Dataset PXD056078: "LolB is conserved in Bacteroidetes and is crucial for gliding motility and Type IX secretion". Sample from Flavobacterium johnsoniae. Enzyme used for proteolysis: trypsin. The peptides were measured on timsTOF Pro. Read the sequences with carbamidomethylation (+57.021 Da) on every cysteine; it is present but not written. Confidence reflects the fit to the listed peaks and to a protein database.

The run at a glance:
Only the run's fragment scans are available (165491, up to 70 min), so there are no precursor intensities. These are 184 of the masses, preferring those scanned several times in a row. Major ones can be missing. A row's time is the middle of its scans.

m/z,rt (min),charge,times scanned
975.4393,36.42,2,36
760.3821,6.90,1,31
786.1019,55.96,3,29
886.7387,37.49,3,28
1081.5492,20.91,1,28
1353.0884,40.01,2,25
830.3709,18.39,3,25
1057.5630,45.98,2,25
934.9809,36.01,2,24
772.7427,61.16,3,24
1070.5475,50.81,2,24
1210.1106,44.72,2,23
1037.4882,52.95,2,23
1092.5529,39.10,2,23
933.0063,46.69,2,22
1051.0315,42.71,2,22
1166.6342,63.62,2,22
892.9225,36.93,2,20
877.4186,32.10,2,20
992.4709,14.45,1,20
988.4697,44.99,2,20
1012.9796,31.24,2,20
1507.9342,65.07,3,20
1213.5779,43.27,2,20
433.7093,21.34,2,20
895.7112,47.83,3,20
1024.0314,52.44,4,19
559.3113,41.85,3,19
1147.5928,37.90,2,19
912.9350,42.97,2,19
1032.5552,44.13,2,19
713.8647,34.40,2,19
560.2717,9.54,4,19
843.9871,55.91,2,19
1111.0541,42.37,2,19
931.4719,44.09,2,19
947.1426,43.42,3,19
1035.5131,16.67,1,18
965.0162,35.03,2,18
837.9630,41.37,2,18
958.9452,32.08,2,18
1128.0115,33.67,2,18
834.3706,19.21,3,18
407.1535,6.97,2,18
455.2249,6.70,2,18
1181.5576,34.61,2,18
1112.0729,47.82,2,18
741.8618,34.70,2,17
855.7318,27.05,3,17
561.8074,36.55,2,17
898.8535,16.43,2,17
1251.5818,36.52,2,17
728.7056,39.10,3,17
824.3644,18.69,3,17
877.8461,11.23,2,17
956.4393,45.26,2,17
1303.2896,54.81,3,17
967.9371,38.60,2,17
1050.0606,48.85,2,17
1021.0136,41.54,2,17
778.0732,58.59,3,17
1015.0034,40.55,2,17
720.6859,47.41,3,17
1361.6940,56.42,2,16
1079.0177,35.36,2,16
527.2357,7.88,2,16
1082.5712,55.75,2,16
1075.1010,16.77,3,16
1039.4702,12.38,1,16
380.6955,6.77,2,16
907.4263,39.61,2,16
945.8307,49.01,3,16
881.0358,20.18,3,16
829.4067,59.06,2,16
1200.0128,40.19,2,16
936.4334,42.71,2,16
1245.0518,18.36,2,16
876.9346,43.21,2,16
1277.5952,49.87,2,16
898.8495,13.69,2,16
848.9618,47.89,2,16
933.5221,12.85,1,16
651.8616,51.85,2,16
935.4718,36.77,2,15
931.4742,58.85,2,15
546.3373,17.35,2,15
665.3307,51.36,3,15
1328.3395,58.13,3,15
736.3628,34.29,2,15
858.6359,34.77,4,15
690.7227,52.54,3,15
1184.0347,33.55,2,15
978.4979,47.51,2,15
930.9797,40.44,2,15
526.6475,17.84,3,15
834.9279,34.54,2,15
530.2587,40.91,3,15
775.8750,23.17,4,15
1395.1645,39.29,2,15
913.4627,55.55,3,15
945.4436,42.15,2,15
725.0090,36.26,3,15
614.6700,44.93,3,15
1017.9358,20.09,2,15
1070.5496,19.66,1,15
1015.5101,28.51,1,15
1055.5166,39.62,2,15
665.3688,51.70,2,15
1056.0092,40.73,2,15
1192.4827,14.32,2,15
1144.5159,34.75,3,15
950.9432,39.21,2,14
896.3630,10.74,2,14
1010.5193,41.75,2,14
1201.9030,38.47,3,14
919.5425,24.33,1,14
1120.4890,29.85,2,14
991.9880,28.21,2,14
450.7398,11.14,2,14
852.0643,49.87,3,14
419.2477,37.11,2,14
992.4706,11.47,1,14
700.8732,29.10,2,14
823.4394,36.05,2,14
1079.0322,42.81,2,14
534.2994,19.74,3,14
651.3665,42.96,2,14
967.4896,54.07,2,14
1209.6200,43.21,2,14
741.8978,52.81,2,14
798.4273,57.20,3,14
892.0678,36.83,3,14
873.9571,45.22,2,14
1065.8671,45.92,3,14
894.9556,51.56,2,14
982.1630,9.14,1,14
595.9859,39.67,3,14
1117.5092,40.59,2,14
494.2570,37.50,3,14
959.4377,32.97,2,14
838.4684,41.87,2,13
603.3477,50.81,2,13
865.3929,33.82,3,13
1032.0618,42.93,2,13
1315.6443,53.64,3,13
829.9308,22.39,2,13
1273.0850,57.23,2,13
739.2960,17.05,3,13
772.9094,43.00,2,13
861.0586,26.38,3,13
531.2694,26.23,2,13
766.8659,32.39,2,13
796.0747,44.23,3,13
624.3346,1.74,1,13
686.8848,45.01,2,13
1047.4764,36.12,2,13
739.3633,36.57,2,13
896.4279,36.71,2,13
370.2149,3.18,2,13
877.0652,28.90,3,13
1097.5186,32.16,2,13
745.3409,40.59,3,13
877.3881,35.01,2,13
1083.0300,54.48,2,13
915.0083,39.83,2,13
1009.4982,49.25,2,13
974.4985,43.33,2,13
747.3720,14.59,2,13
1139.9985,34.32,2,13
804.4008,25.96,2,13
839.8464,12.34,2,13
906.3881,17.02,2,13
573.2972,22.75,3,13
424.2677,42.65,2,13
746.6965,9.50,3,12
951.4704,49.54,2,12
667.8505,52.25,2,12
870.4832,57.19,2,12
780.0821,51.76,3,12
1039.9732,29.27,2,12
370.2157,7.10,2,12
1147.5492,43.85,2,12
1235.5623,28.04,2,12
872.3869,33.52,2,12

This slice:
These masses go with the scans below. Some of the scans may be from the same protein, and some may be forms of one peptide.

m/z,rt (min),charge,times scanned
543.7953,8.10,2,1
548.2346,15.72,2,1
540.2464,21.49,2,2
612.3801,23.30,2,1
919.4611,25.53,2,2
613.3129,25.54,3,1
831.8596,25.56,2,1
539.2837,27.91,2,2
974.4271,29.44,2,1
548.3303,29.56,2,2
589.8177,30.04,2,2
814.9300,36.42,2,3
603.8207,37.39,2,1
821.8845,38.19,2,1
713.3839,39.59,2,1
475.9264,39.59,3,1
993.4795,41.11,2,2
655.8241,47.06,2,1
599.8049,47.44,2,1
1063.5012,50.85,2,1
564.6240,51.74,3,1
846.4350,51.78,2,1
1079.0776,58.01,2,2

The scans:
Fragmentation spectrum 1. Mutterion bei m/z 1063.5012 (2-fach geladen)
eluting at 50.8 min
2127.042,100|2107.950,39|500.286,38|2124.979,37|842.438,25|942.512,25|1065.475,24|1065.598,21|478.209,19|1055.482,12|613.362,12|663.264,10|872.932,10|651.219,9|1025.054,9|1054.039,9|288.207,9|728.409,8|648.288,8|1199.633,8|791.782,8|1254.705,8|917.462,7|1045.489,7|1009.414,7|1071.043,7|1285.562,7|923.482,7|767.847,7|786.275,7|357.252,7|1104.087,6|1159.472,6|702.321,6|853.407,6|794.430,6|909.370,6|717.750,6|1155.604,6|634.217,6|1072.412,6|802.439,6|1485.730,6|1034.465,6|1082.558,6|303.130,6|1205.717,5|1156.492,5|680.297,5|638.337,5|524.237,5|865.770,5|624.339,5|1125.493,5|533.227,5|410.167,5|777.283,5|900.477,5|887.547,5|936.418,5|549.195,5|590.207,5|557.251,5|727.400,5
Sequence: SFENTTMCTLVDNLPDIR
How sure: 0.90
Source protein: Candidate alpha glycosidase Glycoside hydrolase family 13 (Fjoh_1398, A5FK35)
Interpreted peaks: 500.286 y4; 842.438 y7; 613.362 y5; 663.264 b6-NH3; 872.932 y15-H2O(2+); 288.207 y2; 923.482 y8-H2O; 1072.412 b9; 680.297 b6; 727.400 y6

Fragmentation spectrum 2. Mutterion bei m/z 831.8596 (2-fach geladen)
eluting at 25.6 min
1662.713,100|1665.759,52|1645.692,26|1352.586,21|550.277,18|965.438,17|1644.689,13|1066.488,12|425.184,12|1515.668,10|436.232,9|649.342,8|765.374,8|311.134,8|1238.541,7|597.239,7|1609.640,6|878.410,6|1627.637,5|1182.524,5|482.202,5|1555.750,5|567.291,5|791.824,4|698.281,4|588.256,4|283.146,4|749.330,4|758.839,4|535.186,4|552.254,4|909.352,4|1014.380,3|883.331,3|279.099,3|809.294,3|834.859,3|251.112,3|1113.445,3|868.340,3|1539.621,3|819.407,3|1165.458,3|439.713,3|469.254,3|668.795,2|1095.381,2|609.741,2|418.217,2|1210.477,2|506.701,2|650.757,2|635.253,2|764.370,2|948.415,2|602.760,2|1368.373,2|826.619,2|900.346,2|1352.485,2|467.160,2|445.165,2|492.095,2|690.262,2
Sequence: FYNGDTSNDVNFNR
How sure: 0.99
Source protein: Candidate alpha glycosidase Glycoside hydrolase family 13 (Fjoh_1398, A5FK35)
Interpreted peaks: 1662.713 precursor; 1352.586 y12; 550.277 y4; 965.438 y8; 1066.488 y9; 425.184 b3; 1515.668 y13; 436.232 y3; 649.342 y5; 311.134 b2; 1238.541 y11; 597.239 b5; 878.410 y7; 482.202 b4; 698.281 b6; 283.146 a2; 749.330 y13-H2O(2+); 1014.380 b9; 1113.445 b10; 439.713 y7(2+); 418.217 y3-H2O; 1210.477 b11-NH3; 764.370 y6; 948.415 y8-NH3

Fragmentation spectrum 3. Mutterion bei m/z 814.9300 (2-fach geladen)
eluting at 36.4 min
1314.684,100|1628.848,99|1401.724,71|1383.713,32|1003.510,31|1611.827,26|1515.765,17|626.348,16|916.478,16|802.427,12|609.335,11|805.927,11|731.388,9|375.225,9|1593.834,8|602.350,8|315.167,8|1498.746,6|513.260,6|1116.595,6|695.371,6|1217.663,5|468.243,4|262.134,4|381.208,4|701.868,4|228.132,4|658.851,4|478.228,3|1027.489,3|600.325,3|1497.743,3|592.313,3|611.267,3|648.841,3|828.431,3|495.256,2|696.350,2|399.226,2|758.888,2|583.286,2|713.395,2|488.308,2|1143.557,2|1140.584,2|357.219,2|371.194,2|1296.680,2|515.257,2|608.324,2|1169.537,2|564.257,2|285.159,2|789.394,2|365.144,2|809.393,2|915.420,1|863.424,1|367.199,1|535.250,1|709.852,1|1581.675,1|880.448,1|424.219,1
Sequence: INSPTLSNAENIIDK
How sure: 0.99
Source protein: NTE family protein (SAMN05444388_10988, A0A1M5S1J3)
Interpreted peaks: 1314.684 y12; 1628.848 precursor; 1401.724 y13; 1383.713 y13-H2O; 1003.510 y9; 1515.765 y14; 626.348 b6; 916.478 y8; 802.427 y7; 609.335 b6-NH3; 805.927 precursor-H2O(2+); 731.388 y6; 375.225 y3; 602.350 y5; 315.167 b3; 1498.746 y14-NH3; 513.260 b5; 1116.595 y10; 695.371 b7-H2O; 228.132 b2; 1027.489 b10; 600.325 y11-H2O(2+); 1497.743 y14-H2O; 648.841 y12-H2O(2+); 495.256 b5-H2O; 696.350 b7-NH3; 399.226 internal SPTL; 713.395 b7; 488.308 y4; 357.219 y3-H2O; 1296.680 y12-H2O; 880.448 b9-H2O

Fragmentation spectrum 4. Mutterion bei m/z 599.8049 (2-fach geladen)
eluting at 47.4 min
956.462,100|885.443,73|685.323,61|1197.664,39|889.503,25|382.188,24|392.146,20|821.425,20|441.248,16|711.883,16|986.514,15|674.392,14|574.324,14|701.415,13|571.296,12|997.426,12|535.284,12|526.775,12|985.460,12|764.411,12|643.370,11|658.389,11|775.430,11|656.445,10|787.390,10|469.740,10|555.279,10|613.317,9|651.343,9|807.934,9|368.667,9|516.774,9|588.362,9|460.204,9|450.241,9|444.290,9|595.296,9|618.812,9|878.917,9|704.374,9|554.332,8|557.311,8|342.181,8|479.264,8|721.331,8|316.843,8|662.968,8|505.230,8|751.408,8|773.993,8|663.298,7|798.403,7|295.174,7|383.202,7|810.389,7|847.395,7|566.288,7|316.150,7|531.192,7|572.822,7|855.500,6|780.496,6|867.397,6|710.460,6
Sequence: EIASLDEFFK
How sure: 0.99
Source protein: Candidate alpha glycosidase Glycoside hydrolase family 13 (Fjoh_1398, A5FK35)
Interpreted peaks: 956.462 y8; 885.443 y7; 685.323 y5; 392.146 internal DEF; 441.248 y3; 535.284 y9(2+); 526.775 y9-NH3(2+); 469.740 y8-H2O(2+); 505.230 internal LDEF; 798.403 y6; 316.150 internal SLD

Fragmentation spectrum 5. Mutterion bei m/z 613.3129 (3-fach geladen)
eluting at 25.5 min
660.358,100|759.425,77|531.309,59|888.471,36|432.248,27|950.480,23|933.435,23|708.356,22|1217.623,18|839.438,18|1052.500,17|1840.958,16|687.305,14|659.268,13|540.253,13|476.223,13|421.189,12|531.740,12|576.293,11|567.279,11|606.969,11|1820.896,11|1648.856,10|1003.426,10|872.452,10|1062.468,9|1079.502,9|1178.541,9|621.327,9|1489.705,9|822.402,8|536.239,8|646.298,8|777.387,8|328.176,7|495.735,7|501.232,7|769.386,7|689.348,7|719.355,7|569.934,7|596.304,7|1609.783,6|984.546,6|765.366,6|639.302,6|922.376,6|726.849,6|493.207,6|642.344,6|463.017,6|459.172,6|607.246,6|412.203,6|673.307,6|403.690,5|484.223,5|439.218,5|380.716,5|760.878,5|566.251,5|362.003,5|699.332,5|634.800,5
Sequence: LKDTYSNQEVEVIDGK
How sure: 0.99
Source protein: Candidate alpha glycosidase Glycoside hydrolase family 13 (Fjoh_1398, A5FK35)
Interpreted peaks: 660.358 y6; 759.425 y7; 531.309 y5; 888.471 y8; 432.248 y4; 933.435 b8-NH3; 708.356 b6; 540.253 b9(2+); 531.740 b9-NH3(2+); 1062.468 b9-NH3; 1079.502 b9; 621.327 b5; 822.402 b7; 493.207 internal YSNQ; 642.344 y6-H2O

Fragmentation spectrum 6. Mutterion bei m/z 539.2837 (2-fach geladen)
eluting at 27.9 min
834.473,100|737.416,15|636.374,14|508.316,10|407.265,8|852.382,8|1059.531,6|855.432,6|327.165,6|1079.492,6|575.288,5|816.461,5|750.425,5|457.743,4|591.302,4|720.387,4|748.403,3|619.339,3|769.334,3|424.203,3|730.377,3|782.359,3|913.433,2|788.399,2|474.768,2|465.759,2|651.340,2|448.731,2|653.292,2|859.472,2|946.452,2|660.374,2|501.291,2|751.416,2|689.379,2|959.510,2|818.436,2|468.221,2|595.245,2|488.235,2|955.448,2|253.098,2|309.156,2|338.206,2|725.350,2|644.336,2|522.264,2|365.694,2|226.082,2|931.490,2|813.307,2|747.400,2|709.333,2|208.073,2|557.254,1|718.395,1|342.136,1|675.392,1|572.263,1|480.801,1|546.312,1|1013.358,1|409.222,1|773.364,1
Sequence: ENPTQTFLK
How sure: 0.99
Source protein: NTE family protein (SAMN05444388_10988, A0A1M5S1J3)
Interpreted peaks: 834.473 y7; 737.416 y6; 636.374 y5; 508.316 y4; 407.265 y3; 327.165 internal PTQ; 575.288 internal PTQTF; 816.461 y7-H2O; 720.387 y6-NH3; 619.339 y5-NH3; 913.433 b8-H2O; 474.768 y8(2+); 465.759 y8-H2O(2+); 653.292 b6-H2O; 309.156 internal PTQ-H2O; 226.082 b2-H2O; 931.490 y8-NH3; 409.222 y7-NH3(2+)

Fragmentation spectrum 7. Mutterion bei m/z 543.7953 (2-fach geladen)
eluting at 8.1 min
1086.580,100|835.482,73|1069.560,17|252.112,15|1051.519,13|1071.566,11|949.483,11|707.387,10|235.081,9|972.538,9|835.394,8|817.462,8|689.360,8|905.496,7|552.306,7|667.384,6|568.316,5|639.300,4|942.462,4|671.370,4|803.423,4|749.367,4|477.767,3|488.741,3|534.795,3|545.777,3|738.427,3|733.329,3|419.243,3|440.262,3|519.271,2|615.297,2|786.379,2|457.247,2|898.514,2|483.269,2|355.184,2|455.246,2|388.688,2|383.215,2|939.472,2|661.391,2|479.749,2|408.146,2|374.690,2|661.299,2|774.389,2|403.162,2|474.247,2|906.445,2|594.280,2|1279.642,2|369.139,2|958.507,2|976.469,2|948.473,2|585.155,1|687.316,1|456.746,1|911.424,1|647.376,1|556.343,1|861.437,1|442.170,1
Sequence: NHPAVGAGVHK
How sure: 0.99
Source protein: Candidate alpha glycosidase Glycoside hydrolase family 13 (Fjoh_1398, A5FK35)
Interpreted peaks: 1086.580 precursor; 835.482 y9; 252.112 b2; 235.081 b2-NH3; 972.538 y10; 667.384 y7; 568.316 y6; 803.423 b9; 534.795 precursor-H2O(2+); 738.427 y8; 440.262 y4; 519.271 b5; 786.379 b9-NH3; 687.316 b8-NH3

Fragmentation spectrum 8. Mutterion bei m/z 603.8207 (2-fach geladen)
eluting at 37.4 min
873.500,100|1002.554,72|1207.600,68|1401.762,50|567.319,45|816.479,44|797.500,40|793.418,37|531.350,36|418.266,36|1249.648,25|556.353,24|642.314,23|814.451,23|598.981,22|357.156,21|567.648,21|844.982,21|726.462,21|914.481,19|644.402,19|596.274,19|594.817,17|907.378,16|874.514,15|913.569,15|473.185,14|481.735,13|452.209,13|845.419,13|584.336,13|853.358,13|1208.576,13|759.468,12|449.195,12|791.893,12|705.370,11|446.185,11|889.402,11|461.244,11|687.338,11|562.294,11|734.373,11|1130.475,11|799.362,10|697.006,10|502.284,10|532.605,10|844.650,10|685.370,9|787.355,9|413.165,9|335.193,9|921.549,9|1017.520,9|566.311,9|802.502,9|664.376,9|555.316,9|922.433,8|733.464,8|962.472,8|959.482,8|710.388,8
Sequence: GFEGGDIIGITK
How sure: 0.99
Source protein: Candidate alpha glycosidase Glycoside hydrolase family 13 (Fjoh_1398, A5FK35)
Interpreted peaks: 873.500 y9; 1002.554 y10; 816.479 y8; 531.350 y5; 418.266 y4; 594.817 precursor-H2O(2+); 759.468 y7; 566.311 y11-H2O(2+); 959.482 b10

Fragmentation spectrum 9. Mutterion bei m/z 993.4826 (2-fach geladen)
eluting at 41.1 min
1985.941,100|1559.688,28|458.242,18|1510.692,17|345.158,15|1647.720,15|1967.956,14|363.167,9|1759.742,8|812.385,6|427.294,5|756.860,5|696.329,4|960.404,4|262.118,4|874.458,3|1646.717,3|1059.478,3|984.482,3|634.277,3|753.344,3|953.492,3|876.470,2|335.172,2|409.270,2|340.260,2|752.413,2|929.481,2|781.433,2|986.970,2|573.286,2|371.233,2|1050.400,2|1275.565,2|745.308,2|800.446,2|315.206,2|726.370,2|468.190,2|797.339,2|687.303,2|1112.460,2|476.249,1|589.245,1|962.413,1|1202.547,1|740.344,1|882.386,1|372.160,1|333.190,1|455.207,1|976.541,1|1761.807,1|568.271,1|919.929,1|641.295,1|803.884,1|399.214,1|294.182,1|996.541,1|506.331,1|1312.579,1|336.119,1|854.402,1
Sequence: LLLSPGMSQVYYGDESAR
How sure: 0.90
Source protein: Candidate alpha glycosidase Glycoside hydrolase family 13 (Fjoh_1398, A5FK35)
Interpreted peaks: 1559.688 y14; 427.294 b4; 960.404 y8; 1646.717 y15; 1059.478 y9; 984.482 precursor-H2O(2+); 634.277 y6; 340.260 b3; 781.433 b8-H2O; 797.339 y7; 333.190 y3; 506.331 b5-H2O

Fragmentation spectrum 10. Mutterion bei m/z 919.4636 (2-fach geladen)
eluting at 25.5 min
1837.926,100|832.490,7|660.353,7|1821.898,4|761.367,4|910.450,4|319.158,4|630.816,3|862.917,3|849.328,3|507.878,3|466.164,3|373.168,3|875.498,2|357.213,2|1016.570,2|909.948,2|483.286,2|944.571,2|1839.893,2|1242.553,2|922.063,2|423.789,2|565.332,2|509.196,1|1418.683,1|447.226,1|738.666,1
Sequence: LKDTYSNQEVEVIDGK
How sure: 0.90
Source protein: Candidate alpha glycosidase Glycoside hydrolase family 13 (Fjoh_1398, A5FK35)
Interpreted peaks: 1837.926 precursor; 660.353 y6; 910.450 precursor-H2O(2+); 319.158 y3; 862.917 y15(2+); 357.213 b3

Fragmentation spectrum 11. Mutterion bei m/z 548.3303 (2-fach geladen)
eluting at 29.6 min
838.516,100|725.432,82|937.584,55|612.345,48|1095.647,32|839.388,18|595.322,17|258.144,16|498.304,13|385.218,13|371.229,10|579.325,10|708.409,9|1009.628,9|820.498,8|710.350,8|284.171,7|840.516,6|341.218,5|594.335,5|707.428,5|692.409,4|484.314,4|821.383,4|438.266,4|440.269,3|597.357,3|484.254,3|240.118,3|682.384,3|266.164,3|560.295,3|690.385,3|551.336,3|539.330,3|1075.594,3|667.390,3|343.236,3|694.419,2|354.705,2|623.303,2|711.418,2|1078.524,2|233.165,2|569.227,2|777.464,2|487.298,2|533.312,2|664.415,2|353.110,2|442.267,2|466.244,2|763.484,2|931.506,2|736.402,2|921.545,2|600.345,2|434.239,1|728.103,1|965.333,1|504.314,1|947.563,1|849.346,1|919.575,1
Sequence: SAVLLNLTHK
How sure: 0.99
Source protein: NTE family protein (SAMN05444388_10988, A0A1M5S1J3)
Interpreted peaks: 838.516 y7; 725.432 y6; 937.584 y8; 612.345 y5; 1095.647 precursor; 595.322 y5-NH3; 258.144 b3; 498.304 y4; 385.218 y3; 371.229 b4; 708.409 y6-NH3; 820.498 y7-H2O; 284.171 y2; 341.218 internal LLN; 594.335 y5-H2O; 707.428 y6-H2O; 484.314 b5; 539.330 precursor-H2O(2+); 343.236 a4; 694.419 b7-NH3; 354.705 y6-NH3(2+); 442.267 internal LNLT; 466.244 internal NLTH; 919.575 y8-H2O

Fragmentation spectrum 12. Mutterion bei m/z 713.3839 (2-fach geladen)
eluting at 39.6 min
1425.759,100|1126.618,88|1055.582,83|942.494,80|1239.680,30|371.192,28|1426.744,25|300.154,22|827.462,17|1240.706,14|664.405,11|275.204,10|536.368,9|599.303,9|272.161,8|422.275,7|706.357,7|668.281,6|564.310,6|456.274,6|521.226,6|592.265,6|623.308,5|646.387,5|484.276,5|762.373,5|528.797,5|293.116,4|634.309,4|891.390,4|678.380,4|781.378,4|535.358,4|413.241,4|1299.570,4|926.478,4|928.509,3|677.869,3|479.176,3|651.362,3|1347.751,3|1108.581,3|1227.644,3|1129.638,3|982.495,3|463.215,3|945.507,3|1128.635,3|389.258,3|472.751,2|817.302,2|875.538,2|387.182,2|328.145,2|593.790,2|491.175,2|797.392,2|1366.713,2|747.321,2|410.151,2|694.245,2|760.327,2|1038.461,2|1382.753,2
Sequence: ADIALDYEIFKK
How sure: 0.99
Source protein: NTE family protein (SAMN05444388_10988, A0A1M5S1J3)
Interpreted peaks: 1425.759 precursor; 1126.618 y9; 1055.582 y8; 942.494 y7; 1239.680 y10; 371.192 b4; 300.154 b3; 827.462 y6; 664.405 y5; 275.204 y2; 599.303 b6; 272.161 a3; 422.275 y3; 521.226 internal LDYE; 646.387 y5-H2O; 484.276 b5; 762.373 b7; 535.358 y4; 413.241 internal DIAL; 677.869 y11(2+); 463.215 internal ALDY

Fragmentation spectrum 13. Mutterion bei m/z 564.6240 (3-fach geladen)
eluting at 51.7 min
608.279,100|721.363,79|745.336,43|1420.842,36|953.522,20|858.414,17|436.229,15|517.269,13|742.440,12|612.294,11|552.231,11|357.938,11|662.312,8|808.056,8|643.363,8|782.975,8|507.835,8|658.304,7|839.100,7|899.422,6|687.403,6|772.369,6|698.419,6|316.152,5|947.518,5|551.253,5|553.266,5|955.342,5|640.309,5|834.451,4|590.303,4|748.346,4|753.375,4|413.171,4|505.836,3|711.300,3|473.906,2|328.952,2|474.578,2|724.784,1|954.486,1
Sequence: NDVTSLDIILGDNFR
How sure: 0.90
Source protein: NTE family protein (SAMN05444388_10988, A0A1M5S1J3)
Interpreted peaks: 608.279 y5; 721.363 y6; 745.336 b7; 858.414 b8; 436.229 y3; 612.294 b6-H2O; 316.152 internal DVT; 947.518 y8; 551.253 y4; 834.451 y7; 413.171 b4-NH3; 954.486 b9-NH3

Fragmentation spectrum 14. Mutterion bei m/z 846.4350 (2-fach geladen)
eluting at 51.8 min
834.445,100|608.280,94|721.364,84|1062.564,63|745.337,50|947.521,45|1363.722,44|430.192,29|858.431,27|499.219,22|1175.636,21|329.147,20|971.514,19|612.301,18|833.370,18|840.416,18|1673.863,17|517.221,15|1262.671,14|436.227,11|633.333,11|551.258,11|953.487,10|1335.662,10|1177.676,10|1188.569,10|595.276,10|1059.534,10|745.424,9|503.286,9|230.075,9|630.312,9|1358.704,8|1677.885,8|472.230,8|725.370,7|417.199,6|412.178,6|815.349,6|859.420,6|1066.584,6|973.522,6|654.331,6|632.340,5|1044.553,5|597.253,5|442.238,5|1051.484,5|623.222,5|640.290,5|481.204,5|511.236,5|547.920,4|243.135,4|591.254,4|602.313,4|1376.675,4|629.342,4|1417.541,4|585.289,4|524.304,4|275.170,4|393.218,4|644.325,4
The same neutral mass as scan 13, in a different charge state and at about the same time. Shared peaks include that scan's b7, b8, y3, y4, y5, y6, y7 and y8.
Sequence: NDVTSLDIILGDNFR
How sure: 0.98
Source protein: NTE family protein (SAMN05444388_10988, A0A1M5S1J3)
Interpreted peaks: 834.445 y7; 608.280 y5; 721.364 y6; 1062.564 y9; 745.337 b7; 947.521 y8; 1363.722 y12; 430.192 b4; 858.431 b8; 499.219 b5-H2O; 1175.636 y10; 329.147 b3; 971.514 b9; 612.301 b6-H2O; 840.416 b8-H2O; 517.221 b5; 1262.671 y11; 436.227 y3; 551.258 y4; 953.487 b9-H2O; 230.075 b2; 630.312 b6; 417.199 internal TSLD; 412.178 b4-H2O; 1066.584 b10-H2O; 1044.553 y9-H2O; 591.254 y5-NH3; 602.313 a6

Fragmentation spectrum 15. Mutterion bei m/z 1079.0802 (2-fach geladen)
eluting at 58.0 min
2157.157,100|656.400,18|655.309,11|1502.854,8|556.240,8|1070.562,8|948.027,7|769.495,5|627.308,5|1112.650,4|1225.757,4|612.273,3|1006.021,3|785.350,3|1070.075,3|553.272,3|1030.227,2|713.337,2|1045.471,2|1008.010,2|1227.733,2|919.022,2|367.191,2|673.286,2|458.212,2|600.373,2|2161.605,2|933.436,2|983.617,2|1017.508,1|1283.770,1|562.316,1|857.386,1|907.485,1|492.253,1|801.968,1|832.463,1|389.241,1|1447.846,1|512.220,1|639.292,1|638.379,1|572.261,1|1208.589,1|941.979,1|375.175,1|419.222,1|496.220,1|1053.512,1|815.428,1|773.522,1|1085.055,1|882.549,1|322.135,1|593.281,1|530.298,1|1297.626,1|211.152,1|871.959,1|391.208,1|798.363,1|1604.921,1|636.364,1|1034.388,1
Sequence: YTGYAVGYGLETIIGPIEIK
How sure: 0.98
Source protein: NTE family protein (SAMN05444388_10988, A0A1M5S1J3)
Interpreted peaks: 2157.157 precursor; 656.400 y6; 655.309 b6; 1502.854 y14; 556.240 b5; 1070.562 precursor-NH3(2+); 769.495 y7; 1112.650 y10; 1225.757 y11; 1070.075 precursor-H2O(2+); 983.617 y9; 857.386 b8-H2O; 389.241 y3; 638.379 y6-H2O; 882.549 y8; 322.135 b3

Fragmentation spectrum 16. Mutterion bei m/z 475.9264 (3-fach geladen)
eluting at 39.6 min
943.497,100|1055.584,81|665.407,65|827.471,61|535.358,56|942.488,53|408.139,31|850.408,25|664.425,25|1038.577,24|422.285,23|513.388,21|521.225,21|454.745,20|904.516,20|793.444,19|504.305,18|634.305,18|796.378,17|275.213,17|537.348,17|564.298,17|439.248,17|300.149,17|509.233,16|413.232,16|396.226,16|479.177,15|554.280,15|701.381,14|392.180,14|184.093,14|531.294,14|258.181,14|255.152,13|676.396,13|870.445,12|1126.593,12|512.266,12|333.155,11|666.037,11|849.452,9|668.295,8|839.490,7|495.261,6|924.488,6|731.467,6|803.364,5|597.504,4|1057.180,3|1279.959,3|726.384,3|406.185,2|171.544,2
Same neutral mass as scan 12, at another charge and at about the same time. Shared peaks include scan 12's y4, y6, y7, y8 and y9.
Sequence: ADIALDYEIFKK
How sure: 0.99
Source protein: NTE family protein (SAMN05444388_10988, A0A1M5S1J3)
Interpreted peaks: 1055.584 y8; 827.471 y6; 535.358 y4; 942.488 y7; 408.139 internal DYE; 521.225 internal LDYE; 275.213 y2; 392.180 internal LDY; 258.181 y2-NH3; 1126.593 y9; 924.488 y7-H2O

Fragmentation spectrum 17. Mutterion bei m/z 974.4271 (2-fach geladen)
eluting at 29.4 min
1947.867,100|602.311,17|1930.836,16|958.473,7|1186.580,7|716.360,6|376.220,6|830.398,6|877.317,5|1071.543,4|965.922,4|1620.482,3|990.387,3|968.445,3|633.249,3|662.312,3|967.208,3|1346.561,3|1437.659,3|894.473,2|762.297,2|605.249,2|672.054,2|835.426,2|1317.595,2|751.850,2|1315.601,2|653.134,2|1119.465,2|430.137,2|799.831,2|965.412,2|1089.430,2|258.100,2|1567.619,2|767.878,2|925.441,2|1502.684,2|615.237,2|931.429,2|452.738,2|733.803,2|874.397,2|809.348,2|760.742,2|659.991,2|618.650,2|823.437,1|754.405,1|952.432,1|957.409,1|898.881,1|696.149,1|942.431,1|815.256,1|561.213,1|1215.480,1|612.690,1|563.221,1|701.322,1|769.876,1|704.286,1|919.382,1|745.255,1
Sequence: SNMNWEDIQNNPETQK
How sure: 0.99
Source protein: Candidate alpha glycosidase Glycoside hydrolase family 13 (Fjoh_1398, A5FK35)
Interpreted peaks: 1947.867 precursor; 602.311 y5; 958.473 y8; 1186.580 y10; 716.360 y6; 376.220 y3; 830.398 y7; 877.317 b7; 1071.543 y9; 965.922 precursor-NH3(2+); 990.387 b8; 633.249 b5; 1346.561 b11; 762.297 b6; 605.249 a5; 1315.601 y11; 430.137 b4-NH3; 965.412 precursor-H2O(2+); 615.237 b5-H2O; 561.213 internal MNWE; 1215.480 b10-NH3; 745.255 b6-NH3

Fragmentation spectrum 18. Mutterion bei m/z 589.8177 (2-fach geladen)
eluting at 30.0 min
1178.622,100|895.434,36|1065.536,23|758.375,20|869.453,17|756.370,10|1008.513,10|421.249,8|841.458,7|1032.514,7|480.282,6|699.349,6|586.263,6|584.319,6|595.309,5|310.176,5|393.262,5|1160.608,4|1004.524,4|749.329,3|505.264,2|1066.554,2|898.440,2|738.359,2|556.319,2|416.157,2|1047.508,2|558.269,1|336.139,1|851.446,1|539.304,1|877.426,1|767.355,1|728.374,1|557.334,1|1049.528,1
Sequence: LGLHYDGLYK
How sure: 0.99
Source protein: NTE family protein (SAMN05444388_10988, A0A1M5S1J3)
Interpreted peaks: 1178.622 precursor; 895.434 y7; 1065.536 y9; 758.375 y6; 869.453 b8; 756.370 b7; 1008.513 y8; 841.458 a8; 1032.514 b9; 480.282 y4; 699.349 b6; 584.319 b5; 595.309 y5; 310.176 y2; 1004.524 a9; 738.359 b7-H2O; 416.157 internal HYD; 851.446 b8-H2O; 877.426 y7-H2O; 728.374 a7

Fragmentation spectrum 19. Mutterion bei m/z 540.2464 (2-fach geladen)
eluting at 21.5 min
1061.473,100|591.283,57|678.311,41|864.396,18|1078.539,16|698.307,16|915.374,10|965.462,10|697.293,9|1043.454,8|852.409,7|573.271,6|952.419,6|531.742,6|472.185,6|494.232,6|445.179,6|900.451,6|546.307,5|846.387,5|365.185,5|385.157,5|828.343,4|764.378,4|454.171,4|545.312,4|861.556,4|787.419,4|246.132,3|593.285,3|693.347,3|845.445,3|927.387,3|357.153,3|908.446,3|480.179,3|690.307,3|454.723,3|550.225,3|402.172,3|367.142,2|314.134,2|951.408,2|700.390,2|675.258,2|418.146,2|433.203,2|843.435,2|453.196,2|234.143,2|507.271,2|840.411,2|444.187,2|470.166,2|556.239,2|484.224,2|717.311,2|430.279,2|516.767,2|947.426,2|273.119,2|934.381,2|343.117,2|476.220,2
Sequence: QSWSPEMSK
How sure: 0.99
Source protein: NTE family protein (SAMN05444388_10988, A0A1M5S1J3)
Interpreted peaks: 591.283 y5; 678.311 y6; 864.396 y7; 915.374 b8-H2O; 697.293 b6-H2O; 573.271 y5-H2O; 531.742 precursor-NH3(2+); 472.185 b4-NH3; 494.232 y4; 846.387 y7-H2O; 365.185 y3; 385.157 b3-NH3; 828.343 b7-H2O; 402.172 b3; 314.134 internal SPE; 951.408 y8; 234.143 y2; 934.381 y8-NH3; 476.220 y8(2+)

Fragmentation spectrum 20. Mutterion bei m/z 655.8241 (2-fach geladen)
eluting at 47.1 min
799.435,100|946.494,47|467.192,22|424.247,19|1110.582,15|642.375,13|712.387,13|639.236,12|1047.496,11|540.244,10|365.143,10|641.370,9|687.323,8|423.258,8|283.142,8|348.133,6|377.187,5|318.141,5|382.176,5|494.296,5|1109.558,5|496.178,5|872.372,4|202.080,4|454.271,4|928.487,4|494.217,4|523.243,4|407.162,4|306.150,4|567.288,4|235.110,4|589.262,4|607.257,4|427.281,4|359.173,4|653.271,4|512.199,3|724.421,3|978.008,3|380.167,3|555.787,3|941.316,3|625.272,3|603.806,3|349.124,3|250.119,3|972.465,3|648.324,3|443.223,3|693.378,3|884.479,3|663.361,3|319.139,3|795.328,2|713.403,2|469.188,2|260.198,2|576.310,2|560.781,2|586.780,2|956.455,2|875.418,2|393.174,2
Sequence: SNYFSAFAYLK
How sure: 0.99
Source protein: NTE family protein (SAMN05444388_10988, A0A1M5S1J3)
Interpreted peaks: 799.435 y7; 946.494 y8; 712.387 y6; 365.143 b3; 641.370 y5; 423.258 y3; 382.176 internal FAY; 494.296 y4; 1109.558 y9; 202.080 b2; 928.487 y8-H2O; 603.806 y10-NH3(2+); 260.198 y2

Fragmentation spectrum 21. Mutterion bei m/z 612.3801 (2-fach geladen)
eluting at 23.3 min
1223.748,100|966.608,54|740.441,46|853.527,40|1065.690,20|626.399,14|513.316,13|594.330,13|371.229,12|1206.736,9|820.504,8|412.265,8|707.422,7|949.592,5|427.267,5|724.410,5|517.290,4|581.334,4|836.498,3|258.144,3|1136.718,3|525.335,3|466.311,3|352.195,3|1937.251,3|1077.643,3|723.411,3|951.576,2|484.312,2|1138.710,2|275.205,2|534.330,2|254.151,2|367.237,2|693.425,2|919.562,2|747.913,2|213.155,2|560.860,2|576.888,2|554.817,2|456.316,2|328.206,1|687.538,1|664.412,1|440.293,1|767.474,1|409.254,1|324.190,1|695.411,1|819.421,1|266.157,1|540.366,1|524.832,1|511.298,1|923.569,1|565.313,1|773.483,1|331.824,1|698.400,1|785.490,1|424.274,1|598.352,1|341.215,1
Against scan 11, this peptide measures about 128.10 Da heavier. Shared peaks include that scan's b3, b4 and b5. Moved by the same mass: that scan's y2 to 412.265 (y3 here), y3 to 513.316 (y4 here), y4 to 626.399 (y5 here), y5 to 740.441 (y6 here), y6 to 853.527 (y7 here).
Sequence: SAVLLNLTHKK
How sure: 0.99
Source protein: NTE family protein (SAMN05444388_10988, A0A1M5S1J3)
Interpreted peaks: 1223.748 precursor; 966.608 y8; 740.441 y6; 853.527 y7; 1065.690 y9; 626.399 y5; 513.316 y4; 371.229 b4; 412.265 y3; 949.592 y8-NH3; 427.267 y7(2+); 581.334 b6-NH3; 836.498 y7-NH3; 258.144 b3; 1136.718 y10; 352.195 internal LTH; 1077.643 b10; 723.411 y6-NH3; 484.312 b5; 275.205 y2; 693.425 b7-H2O; 456.316 a5; 524.832 y9-NH3(2+); 598.352 b6

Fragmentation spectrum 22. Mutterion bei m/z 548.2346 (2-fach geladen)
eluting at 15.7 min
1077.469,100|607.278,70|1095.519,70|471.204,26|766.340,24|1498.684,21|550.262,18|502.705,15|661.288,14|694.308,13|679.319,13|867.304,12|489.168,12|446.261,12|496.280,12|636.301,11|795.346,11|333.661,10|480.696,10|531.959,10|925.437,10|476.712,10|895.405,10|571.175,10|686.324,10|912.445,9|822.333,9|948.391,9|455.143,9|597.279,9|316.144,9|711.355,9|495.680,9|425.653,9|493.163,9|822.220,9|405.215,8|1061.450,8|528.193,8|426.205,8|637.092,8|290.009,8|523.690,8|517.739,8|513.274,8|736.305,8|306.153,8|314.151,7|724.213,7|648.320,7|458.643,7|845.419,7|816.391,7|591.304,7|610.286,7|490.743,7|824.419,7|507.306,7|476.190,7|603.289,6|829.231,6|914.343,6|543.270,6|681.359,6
Sequence: QSWSPEM[Oxidation]SK
How sure: 0.90
Source protein: NTE family protein (SAMN05444388_10988, A0A1M5S1J3)
Interpreted peaks: 607.278 y5; 471.204 b4-H2O; 694.308 y6; 816.391 y7-CH4SO

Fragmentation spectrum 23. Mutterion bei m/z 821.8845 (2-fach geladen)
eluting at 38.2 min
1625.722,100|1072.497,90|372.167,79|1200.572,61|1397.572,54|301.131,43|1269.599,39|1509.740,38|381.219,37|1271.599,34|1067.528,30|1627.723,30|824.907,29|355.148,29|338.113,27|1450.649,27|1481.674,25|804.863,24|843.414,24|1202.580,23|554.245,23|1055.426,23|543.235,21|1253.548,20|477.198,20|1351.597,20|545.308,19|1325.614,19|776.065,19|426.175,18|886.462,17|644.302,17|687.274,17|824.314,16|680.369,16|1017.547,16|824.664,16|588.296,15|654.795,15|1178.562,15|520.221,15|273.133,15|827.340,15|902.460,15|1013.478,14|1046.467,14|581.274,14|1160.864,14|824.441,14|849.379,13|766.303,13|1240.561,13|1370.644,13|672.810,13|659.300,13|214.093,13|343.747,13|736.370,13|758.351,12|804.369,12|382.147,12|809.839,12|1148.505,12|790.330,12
Sequence: WNAAQNDYEGLFSK
How sure: 0.99
Source protein: Candidate alpha glycosidase Glycoside hydrolase family 13 (Fjoh_1398, A5FK35)
Interpreted peaks: 1072.497 y9; 372.167 b3; 1200.572 y10; 301.131 b2; 381.219 y3; 1271.599 y11; 355.148 b3-NH3; 843.414 y7; 554.245 b5-NH3; 1325.614 y12-NH3; 426.175 b4-NH3; 680.369 y6; 273.133 a2

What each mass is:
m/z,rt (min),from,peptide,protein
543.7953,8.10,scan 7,NHPAVGAGVHK,Candidate alpha glycosidase Glycoside hydrolase family 13 (A5FK35)
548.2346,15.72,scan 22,QSWSPEM[Oxidation]SK,NTE family protein (A0A1M5S1J3)
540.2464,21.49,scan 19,QSWSPEMSK,NTE family protein (A0A1M5S1J3)
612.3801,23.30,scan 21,SAVLLNLTHKK,NTE family protein (A0A1M5S1J3)
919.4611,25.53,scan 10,LKDTYSNQEVEVIDGK,Candidate alpha glycosidase Glycoside hydrolase family 13 (A5FK35)
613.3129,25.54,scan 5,LKDTYSNQEVEVIDGK,Candidate alpha glycosidase Glycoside hydrolase family 13 (A5FK35)
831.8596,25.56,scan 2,FYNGDTSNDVNFNR,Candidate alpha glycosidase Glycoside hydrolase family 13 (A5FK35)
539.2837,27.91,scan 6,ENPTQTFLK,NTE family protein (A0A1M5S1J3)
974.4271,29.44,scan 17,SNMNWEDIQNNPETQK,Candidate alpha glycosidase Glycoside hydrolase family 13 (A5FK35)
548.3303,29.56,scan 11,SAVLLNLTHK,NTE family protein (A0A1M5S1J3)
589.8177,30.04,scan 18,LGLHYDGLYK,NTE family protein (A0A1M5S1J3)
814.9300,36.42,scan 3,INSPTLSNAENIIDK,NTE family protein (A0A1M5S1J3)
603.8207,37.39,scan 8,GFEGGDIIGITK,Candidate alpha glycosidase Glycoside hydrolase family 13 (A5FK35)
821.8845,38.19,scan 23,WNAAQNDYEGLFSK,Candidate alpha glycosidase Glycoside hydrolase family 13 (A5FK35)
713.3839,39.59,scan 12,ADIALDYEIFKK,NTE family protein (A0A1M5S1J3)
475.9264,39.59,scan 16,ADIALDYEIFKK,NTE family protein (A0A1M5S1J3)
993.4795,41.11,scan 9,LLLSPGMSQVYYGDESAR,Candidate alpha glycosidase Glycoside hydrolase family 13 (A5FK35)
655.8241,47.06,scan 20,SNYFSAFAYLK,NTE family protein (A0A1M5S1J3)
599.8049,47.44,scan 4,EIASLDEFFK,Candidate alpha glycosidase Glycoside hydrolase family 13 (A5FK35)
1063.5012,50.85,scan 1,SFENTTMCTLVDNLPDIR,Candidate alpha glycosidase Glycoside hydrolase family 13 (A5FK35)
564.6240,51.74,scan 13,NDVTSLDIILGDNFR,NTE family protein (A0A1M5S1J3)
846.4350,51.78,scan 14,NDVTSLDIILGDNFR,NTE family protein (A0A1M5S1J3)
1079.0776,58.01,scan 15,YTGYAVGYGLETIIGPIEIK,NTE family protein (A0A1M5S1J3)

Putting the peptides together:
- Scans 1, 2, 4, 5, 7, 8, 9, 10, 17 and 23: 9 peptides of Candidate alpha glycosidase Glycoside hydrolase family 13 (Fjoh_1398, A5FK35). These scans cover residues 49-62, 71-82, 189-206, 232-241, 351-364, 405-422, 437-452, 466-476 and 523-538 of its 553 residues.
- Scans 3, 6, 11, 12, 13, 14, 15, 16, 18, 19, 20, 21 and 22: 10 peptides of NTE family protein (SAMN05444388_10988, A0A1M5S1J3). These scans cover residues 423-452, 457-471, 550-575, 682-693 and 721-749 of its 760 residues.